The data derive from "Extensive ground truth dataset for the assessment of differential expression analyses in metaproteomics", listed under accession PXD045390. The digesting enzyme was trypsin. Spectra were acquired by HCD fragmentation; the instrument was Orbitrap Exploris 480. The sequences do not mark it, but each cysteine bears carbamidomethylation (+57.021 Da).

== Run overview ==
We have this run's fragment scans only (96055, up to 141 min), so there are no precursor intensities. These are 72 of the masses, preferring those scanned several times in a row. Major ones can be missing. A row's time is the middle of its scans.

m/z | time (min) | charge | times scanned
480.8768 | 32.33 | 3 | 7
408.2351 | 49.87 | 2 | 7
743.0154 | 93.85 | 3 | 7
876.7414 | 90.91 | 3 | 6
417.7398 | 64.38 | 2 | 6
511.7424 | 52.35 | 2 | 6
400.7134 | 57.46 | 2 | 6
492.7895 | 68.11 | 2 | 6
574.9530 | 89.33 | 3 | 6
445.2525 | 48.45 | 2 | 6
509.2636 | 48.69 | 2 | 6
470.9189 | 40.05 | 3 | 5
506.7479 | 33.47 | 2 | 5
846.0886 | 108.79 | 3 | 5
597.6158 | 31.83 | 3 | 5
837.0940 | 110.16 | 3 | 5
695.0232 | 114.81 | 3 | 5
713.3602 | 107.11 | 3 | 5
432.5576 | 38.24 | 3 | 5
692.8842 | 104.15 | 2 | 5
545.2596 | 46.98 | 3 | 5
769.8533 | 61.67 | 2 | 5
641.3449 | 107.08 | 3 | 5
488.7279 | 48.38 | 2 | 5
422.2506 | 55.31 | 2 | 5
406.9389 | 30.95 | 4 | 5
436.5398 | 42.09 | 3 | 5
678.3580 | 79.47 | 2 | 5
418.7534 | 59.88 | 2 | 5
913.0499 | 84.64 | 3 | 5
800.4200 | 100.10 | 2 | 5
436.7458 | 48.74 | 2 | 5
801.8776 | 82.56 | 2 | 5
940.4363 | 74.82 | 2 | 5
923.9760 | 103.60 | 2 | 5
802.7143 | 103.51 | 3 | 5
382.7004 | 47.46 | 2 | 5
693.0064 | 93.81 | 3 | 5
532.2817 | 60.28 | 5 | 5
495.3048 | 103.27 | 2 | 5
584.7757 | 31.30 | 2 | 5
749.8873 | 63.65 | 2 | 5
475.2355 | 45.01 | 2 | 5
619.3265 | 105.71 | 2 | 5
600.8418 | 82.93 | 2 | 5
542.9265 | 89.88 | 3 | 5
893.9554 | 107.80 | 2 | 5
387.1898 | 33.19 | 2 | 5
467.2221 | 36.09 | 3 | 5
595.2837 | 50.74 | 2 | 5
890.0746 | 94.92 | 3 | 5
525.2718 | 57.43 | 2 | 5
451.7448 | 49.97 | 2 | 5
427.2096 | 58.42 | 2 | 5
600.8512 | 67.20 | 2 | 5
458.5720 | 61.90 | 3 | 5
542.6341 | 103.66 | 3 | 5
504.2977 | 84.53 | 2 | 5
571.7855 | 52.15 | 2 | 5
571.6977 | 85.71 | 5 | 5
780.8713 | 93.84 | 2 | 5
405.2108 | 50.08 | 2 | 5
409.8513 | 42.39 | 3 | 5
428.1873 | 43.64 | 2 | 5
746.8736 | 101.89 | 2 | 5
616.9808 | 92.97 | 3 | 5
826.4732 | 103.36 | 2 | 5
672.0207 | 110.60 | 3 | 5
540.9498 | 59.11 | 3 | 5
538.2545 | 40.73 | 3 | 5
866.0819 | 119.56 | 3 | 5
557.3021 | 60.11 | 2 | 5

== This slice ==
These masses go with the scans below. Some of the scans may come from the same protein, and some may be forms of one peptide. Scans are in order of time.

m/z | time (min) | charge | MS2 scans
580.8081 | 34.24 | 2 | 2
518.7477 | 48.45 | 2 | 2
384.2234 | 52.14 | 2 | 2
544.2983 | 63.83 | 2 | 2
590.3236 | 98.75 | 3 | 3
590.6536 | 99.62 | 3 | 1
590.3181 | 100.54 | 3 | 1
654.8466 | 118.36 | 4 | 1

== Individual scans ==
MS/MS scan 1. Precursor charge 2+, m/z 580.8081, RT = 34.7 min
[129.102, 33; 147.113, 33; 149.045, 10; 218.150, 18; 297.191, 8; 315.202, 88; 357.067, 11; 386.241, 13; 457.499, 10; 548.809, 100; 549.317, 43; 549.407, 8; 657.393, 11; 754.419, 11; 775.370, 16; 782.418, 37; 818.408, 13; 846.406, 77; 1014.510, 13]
Annotation: {"147.113": "y1 +K", "218.150": "y2 +A", "315.202": "y3 +P", "386.241": "y4 +A", "657.393": "y7 +IGT", "775.370": "b7", "846.406": "b8 +A", "1014.510": "b10 +PA", "129.102": "y1-H2O", "297.191": "y3-H2O", "782.418": "b8-CH4SO", "548.809": "precursor-CH4SO^2"}
Match: RM(ox)AEIGTAPAK (prob. 0.99)
Protein: Inosine-uridine preferring nucleoside hydrolase (iunH1, Q1MMC8, Rhizobium johnstonii)

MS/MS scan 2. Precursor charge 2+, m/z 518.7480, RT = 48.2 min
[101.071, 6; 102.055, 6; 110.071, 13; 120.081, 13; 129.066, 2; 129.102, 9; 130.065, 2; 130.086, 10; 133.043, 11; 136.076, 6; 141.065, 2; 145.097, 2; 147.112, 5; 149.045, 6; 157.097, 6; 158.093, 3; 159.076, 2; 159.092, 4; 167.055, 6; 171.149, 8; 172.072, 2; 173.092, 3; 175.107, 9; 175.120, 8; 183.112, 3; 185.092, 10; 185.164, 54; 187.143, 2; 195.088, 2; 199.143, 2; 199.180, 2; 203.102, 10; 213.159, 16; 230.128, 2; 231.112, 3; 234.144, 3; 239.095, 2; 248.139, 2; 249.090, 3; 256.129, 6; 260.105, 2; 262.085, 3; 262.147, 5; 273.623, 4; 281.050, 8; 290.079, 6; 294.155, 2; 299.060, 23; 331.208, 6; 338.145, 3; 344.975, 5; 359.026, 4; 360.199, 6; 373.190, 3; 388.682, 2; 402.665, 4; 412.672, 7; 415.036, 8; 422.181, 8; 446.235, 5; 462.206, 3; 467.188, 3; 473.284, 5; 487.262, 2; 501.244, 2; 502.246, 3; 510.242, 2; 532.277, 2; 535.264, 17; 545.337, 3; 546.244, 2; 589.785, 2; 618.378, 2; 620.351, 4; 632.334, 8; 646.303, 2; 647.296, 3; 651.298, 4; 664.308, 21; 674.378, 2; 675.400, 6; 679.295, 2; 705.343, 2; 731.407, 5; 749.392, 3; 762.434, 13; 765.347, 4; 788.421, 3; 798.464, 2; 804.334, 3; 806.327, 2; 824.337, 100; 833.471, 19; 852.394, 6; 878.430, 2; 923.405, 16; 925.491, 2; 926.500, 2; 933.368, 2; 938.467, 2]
Annotation: {"175.120": "y1 +R", "262.147": "y2 +S", "422.181": "y3 +C", "535.264": "y4 +L", "664.308": "y5 +E", "824.337": "y6 +C", "412.672": "y6^2", "923.405": "y7 +V", "462.206": "y7^2", "213.159": "b2 +IV", "373.190": "b3 +C", "158.093": "y1-NH3", "806.327": "y6-H2O", "185.164": "a2", "102.055": "imm E", "133.043": "imm C(cam)"}
Match: IVCELCSR (prob. 0.99)
Protein: Inosine-uridine preferring nucleoside hydrolase (iunH1, Q1MMC8, Rhizobium johnstonii)
Probably co-isolated: HGVHDEEEFLGQR (3+), giving b2 195.088, b3 294.155, y3 360.199, y4 473.284, b5 546.244, y5 620.351, y6 749.392, y7 878.430, b8 933.368

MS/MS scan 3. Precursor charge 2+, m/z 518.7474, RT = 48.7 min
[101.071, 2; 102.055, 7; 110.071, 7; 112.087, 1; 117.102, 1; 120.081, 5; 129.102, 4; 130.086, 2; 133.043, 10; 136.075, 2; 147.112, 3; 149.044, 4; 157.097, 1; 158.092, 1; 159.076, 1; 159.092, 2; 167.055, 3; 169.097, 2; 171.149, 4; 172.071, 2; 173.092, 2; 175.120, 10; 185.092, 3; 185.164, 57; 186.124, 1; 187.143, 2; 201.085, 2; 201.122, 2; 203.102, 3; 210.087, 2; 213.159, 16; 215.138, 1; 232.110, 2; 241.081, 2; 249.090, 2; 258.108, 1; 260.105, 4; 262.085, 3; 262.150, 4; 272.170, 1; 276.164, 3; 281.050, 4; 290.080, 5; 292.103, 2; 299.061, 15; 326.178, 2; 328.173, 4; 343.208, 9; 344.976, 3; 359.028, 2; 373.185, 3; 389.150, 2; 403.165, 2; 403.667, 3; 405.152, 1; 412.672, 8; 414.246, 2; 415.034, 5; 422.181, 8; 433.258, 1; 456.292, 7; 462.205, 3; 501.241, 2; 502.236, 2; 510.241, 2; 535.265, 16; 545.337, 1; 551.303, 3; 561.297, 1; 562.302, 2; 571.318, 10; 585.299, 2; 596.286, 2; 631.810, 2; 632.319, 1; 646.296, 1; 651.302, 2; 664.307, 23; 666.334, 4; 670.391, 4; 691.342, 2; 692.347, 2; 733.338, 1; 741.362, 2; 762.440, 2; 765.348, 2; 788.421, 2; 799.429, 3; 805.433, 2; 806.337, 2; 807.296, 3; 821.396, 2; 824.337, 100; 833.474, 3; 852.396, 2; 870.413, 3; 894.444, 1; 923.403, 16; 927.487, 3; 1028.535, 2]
The same precursor as scan 2 and at about the same time. Shared peaks include that scan's y2, y3, y4, y5, y6, y6^2, y7 and y7^2.
Annotation: {"175.120": "y1 +R", "262.150": "y2 +S", "422.181": "y3 +C", "535.265": "y4 +L", "664.307": "y5 +E", "824.337": "y6 +C", "412.672": "y6^2", "923.403": "y7 +V", "462.205": "y7^2", "213.159": "b2 +IV", "373.185": "b3 +C", "502.236": "b4 +E", "158.092": "y1-NH3", "405.152": "y3-NH3", "646.296": "y5-H2O", "403.667": "y6-H2O^2", "185.164": "a2", "232.110": "VC-CO internal", "260.105": "VC internal", "262.085": "CE-CO internal", "290.080": "CE internal", "389.150": "VCE internal", "403.165": "CEL internal", "102.055": "imm E", "112.087": "imm R-NH3", "133.043": "imm C(cam)"}
Match: IVCELCSR (prob. 0.99)
Protein: Inosine-uridine preferring nucleoside hydrolase (iunH1, Q1MMC8, Rhizobium johnstonii)

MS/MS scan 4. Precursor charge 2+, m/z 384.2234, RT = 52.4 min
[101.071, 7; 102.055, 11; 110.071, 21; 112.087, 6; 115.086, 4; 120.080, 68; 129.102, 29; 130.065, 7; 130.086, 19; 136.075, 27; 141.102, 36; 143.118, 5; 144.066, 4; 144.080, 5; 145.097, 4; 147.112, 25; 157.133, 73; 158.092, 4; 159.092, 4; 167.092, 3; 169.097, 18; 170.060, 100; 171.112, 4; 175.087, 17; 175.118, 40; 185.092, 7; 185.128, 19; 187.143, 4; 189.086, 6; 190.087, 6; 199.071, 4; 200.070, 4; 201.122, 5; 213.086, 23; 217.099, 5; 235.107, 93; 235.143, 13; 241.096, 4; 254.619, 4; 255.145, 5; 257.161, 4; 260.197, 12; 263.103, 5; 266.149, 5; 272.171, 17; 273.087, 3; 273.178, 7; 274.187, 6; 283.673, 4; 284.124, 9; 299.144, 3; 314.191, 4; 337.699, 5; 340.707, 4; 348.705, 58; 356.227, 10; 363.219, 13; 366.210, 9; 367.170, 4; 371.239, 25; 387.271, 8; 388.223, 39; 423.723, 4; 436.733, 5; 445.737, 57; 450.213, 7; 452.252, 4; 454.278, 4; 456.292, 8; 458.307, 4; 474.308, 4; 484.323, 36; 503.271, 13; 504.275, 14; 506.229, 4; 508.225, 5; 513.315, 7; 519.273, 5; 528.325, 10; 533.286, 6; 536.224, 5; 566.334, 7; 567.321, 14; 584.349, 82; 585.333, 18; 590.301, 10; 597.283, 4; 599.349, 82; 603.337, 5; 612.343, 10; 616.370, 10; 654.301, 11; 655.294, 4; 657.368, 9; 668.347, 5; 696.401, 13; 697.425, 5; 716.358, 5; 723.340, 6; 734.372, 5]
Annotation: {"175.118": "y1 +R", "272.171": "y2 +P", "371.239": "y3 +V", "484.323": "y4 +I", "599.349": "y5 +D", "696.401": "y6 +P", "348.705": "y6^2", "169.097": "b2 +AP", "284.124": "b3 +D", "158.092": "y1-NH3", "255.145": "y2-NH3", "141.102": "a2", "112.087": "imm R-NH3"}
Match: APDIVPR (prob. 0.99)
Protein: Inosine-uridine preferring nucleoside hydrolase (iunH1, Q1MMC8, Rhizobium johnstonii)

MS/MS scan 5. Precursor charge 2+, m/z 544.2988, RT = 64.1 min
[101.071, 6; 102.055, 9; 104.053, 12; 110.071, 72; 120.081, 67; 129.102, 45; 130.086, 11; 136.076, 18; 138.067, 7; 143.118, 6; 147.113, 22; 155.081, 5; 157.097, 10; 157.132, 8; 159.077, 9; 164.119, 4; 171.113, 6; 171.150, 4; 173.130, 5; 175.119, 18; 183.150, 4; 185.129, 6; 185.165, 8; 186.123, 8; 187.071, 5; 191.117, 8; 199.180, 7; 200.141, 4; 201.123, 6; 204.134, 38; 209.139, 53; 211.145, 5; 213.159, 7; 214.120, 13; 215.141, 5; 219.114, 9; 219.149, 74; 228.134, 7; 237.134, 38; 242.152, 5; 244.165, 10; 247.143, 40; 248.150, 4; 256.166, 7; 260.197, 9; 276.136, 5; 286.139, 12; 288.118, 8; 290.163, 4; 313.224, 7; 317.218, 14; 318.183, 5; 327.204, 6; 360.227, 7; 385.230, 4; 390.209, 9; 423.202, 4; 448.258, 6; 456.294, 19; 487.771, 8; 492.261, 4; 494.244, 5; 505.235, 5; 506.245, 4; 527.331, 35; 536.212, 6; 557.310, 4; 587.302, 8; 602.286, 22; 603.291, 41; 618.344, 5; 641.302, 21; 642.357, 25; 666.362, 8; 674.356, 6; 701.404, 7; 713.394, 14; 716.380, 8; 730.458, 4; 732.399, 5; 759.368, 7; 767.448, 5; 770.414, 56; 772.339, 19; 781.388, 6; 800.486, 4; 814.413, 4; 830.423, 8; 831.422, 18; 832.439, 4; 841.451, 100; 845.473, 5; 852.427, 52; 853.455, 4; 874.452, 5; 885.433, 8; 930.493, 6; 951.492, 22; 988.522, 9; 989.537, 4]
Annotation: {"175.119": "y1 +R", "456.294": "y4 +PIA", "527.331": "y5 +A", "642.357": "y6 +D", "713.394": "y7 +A", "770.414": "y8 +G", "841.451": "y9 +A", "988.522": "y10 +F", "247.143": "b2 +VF", "318.183": "b3 +A", "219.149": "a2", "276.136": "FAG internal", "120.081": "imm F"}
Match: VFAGADAPIAR (prob. 0.99)
Protein: Inosine-uridine preferring nucleoside hydrolase (iunH1, Q1MMC8, Rhizobium johnstonii)
Probably co-isolated: HVADAFMLGK (2+), giving y1 147.113, y2 204.134, b2 237.134, y3 317.218, b4 423.202, y4 448.258, b6 641.302, y6 666.362, y7 781.388, y8 852.427, b8 885.433, y9 951.492

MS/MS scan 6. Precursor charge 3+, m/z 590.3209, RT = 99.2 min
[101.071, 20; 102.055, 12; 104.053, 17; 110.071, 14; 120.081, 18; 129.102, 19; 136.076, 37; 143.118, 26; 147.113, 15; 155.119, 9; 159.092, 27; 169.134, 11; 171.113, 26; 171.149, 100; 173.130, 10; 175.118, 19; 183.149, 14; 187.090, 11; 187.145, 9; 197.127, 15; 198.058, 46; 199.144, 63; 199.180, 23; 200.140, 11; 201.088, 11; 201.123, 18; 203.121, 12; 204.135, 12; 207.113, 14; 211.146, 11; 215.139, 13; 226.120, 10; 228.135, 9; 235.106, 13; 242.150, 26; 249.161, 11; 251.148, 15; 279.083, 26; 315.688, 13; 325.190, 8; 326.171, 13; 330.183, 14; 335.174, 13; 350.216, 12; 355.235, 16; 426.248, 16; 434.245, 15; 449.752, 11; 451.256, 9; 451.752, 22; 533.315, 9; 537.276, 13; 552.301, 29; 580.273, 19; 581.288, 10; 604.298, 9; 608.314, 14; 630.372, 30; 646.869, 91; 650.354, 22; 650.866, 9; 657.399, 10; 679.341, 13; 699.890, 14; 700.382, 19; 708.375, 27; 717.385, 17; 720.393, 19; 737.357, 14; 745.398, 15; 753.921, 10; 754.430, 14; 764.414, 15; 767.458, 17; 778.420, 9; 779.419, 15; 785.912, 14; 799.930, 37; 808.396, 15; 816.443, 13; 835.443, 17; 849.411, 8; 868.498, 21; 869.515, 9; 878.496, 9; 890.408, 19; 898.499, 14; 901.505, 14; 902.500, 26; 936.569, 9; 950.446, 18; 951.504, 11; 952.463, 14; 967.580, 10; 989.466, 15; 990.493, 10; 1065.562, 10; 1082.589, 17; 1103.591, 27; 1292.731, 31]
Annotation: {"175.118": "y1 +R", "767.458": "y6", "868.498": "y7 +T", "967.580": "y8 +V", "1082.589": "y9 +D", "1292.731": "y11 +PL", "646.869": "y11^2", "720.393": "y12^2 +M(ox)", "785.912": "y13^2 +M", "835.443": "y14^2 +V", "199.144": "b2 +VV", "330.183": "b3 +M", "426.248": "y7-NH3^2", "1065.562": "y9-NH3", "171.149": "a2", "326.171": "PLD internal", "355.235": "QLL internal", "101.071": "imm Q", "104.053": "imm M", "110.071": "imm H"}
Match: VVMM(ox)PLDVTHQLLTR (prob. 0.98)
Protein: Inosine-uridine preferring nucleoside hydrolase (iunH1, Q1MMC8, Rhizobium johnstonii)
Probably co-isolated: LTFETQELAEAYAQR (3+), giving b2 215.139, y4 537.276, y5 608.314, y6 737.357, y7 808.396

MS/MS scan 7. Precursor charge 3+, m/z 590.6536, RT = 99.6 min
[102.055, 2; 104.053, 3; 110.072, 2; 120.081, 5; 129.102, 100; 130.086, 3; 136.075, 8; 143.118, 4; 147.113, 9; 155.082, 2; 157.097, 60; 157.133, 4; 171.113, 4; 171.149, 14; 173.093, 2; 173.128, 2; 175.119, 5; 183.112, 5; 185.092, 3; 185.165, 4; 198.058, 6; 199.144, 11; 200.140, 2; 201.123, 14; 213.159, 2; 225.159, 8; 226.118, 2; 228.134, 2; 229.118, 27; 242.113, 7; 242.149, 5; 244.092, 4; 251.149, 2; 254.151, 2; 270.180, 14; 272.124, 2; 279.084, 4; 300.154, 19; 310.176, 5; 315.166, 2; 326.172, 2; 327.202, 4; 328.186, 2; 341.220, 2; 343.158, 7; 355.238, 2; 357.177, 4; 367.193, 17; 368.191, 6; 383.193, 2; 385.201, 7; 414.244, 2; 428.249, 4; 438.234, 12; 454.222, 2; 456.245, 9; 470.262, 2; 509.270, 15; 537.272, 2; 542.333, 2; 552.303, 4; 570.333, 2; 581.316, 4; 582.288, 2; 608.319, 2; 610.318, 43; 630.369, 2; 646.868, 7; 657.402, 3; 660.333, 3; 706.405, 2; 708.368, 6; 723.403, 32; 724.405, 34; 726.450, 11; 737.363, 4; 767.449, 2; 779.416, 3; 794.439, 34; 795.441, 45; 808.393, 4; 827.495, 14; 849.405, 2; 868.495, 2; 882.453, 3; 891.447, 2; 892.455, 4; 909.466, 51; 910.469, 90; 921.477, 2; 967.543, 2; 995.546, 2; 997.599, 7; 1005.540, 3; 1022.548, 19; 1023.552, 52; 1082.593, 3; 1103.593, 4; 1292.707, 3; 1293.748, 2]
Annotation: {"175.119": "y1 +R", "767.449": "y6", "868.495": "y7 +T", "1082.593": "y9 +DV", "646.868": "y11^2 +PL", "199.144": "b2 +VV", "171.149": "a2", "104.053": "imm M", "110.072": "imm H"}
Match: VVMM(ox)PLDVTHQLLTR via the M+1 peak (prob. 0.20) or VVM(ox)MPLDVTHQLLTR via the M+1 peak (prob. 0.10) or anything else (prob. 0.70)
Protein: Inosine-uridine preferring nucleoside hydrolase (iunH1, Q1MMC8, Rhizobium johnstonii), if the peptide is right

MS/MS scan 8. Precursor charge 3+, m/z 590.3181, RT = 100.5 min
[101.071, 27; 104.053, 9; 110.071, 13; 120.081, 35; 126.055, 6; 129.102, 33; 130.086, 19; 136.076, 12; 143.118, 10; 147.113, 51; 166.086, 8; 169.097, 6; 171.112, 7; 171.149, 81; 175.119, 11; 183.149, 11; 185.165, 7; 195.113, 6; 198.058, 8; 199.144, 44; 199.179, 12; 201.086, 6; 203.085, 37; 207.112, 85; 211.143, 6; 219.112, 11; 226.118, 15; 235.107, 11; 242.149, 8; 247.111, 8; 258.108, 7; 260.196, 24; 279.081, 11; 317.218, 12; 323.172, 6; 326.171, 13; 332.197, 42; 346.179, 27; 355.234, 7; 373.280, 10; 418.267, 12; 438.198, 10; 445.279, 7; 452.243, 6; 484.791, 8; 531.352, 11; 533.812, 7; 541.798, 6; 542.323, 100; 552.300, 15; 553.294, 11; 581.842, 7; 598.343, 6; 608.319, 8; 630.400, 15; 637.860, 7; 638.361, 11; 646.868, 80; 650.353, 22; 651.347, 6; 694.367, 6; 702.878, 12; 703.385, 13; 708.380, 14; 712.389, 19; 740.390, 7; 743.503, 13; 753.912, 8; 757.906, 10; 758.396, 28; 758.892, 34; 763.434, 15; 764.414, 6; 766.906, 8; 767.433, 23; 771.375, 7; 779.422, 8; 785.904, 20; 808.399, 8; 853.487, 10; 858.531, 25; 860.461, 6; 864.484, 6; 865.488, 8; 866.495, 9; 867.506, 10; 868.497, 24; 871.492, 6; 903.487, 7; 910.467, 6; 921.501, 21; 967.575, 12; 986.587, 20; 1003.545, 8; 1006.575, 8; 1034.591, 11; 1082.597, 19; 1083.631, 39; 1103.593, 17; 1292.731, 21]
Same precursor as scan 6. A modification may sit on another residue here, which would move the fragments between the two sites. Shared peaks include scan 6's b2, y1, y7, y8, y9, y11, y11^2 and y13^2.
Annotation: {"175.119": "y1 +R", "868.497": "y7", "967.575": "y8 +V", "1082.597": "y9 +D", "541.798": "y9^2", "598.343": "y10^2 +L", "1292.731": "y11 +P", "646.868": "y11^2", "712.389": "y12^2 +M", "785.904": "y13^2 +M(ox)", "199.144": "b2 +VV", "346.179": "b3 +M(ox)", "637.860": "y11-H2O^2", "638.361": "y11-NH3^2", "703.385": "y12-H2O^2", "753.912": "y13-CH4SO^2", "171.149": "a2", "326.171": "PLD internal", "355.234": "QLL internal", "101.071": "imm Q", "104.053": "imm M", "110.071": "imm H"}
Match: VVM(ox)MPLDVTHQLLTR (prob. 0.99)
Protein: Inosine-uridine preferring nucleoside hydrolase (iunH1, Q1MMC8, Rhizobium johnstonii)

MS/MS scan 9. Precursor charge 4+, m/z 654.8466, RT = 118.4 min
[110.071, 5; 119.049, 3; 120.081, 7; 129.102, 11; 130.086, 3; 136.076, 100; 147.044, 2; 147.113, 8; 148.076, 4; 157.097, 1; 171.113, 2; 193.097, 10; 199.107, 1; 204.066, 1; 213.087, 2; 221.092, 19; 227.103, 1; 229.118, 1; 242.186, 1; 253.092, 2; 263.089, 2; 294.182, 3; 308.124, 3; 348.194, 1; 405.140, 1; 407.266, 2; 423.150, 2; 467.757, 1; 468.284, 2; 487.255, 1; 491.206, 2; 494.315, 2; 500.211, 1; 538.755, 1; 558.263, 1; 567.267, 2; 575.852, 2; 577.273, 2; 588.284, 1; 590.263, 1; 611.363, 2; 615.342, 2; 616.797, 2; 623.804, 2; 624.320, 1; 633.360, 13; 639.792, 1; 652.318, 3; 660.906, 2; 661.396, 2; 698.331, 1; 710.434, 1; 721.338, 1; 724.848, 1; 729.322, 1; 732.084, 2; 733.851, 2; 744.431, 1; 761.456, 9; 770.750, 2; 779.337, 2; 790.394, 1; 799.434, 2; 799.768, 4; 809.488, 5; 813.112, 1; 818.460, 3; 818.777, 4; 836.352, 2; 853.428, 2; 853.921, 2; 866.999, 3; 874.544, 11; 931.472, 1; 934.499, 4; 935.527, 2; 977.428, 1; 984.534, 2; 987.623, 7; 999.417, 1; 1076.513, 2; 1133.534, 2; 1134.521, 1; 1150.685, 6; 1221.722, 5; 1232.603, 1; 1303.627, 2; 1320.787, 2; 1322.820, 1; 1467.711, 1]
Annotation: {"147.113": "y1 +K", "294.182": "y2 +F", "407.266": "y3 +L", "633.360": "y5 +PE", "761.456": "y6 +K", "874.544": "y7 +L", "987.623": "y8 +L", "494.315": "y8^2", "1150.685": "y9 +Y", "575.852": "y9^2", "1221.722": "y10 +A", "611.363": "y10^2", "1320.787": "y11 +V", "660.906": "y11^2", "710.434": "y12^2 +V", "809.488": "y14^2 +PT", "866.999": "y15^2 +D", "935.527": "y16^2 +H", "732.084": "y20^3", "799.434": "y22^3 +SD", "221.092": "b2 +YG", "308.124": "b3 +S", "423.150": "b4 +D", "999.417": "b10", "500.211": "b10^2", "698.331": "b14^2", "733.851": "b15^2 +A", "129.102": "y1-H2O", "130.086": "y1-NH3", "744.431": "y6-NH3", "405.140": "b4-H2O", "729.322": "b8-H2O", "491.206": "b10-H2O^2", "590.263": "b12-H2O^2", "639.792": "b13-H2O^2", "724.848": "b15-H2O^2", "193.097": "a2", "171.113": "VA internal", "199.107": "PT internal", "213.087": "DP internal", "227.103": "PE internal", "242.186": "LK internal", "253.092": "HD internal", "348.194": "AYL internal", "468.284": "LKPE internal", "487.255": "PELF internal", "110.071": "imm H", "120.081": "imm F", "136.076": "imm Y", "799.768": "y22^3 M+1"}
Match: YGSDGGPLHDPTVVAYLLKPELFK (prob. 0.99)
Protein: Inosine-uridine preferring nucleoside hydrolase (iunH1, Q1MMC8, Rhizobium johnstonii)

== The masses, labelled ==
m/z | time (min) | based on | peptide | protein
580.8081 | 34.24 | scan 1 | RM(ox)AEIGTAPAK | iunH1
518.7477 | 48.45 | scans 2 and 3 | IVCELCSR | iunH1
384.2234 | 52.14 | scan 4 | APDIVPR | iunH1
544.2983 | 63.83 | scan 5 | VFAGADAPIAR | iunH1
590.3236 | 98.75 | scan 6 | VVMM(ox)PLDVTHQLLTR | iunH1
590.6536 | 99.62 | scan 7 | VVMM(ox)PLDVTHQLLTR via the M+1 peak (only a guess) | iunH1, if the peptide is right
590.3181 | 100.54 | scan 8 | VVM(ox)MPLDVTHQLLTR | iunH1
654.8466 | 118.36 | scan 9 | YGSDGGPLHDPTVVAYLLKPELFK | iunH1

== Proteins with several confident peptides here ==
- Scans 1, 2, 3, 4, 5, 6, 8 and 9: 6 peptides of Inosine-uridine preferring nucleoside hydrolase (iunH1, Q1MMC8, Rhizobium johnstonii). These scans cover residues 54-61, 66-76, 141-147, 189-203, 209-219 and 236-259 of its 314 residues. Scan 7 may belong here too.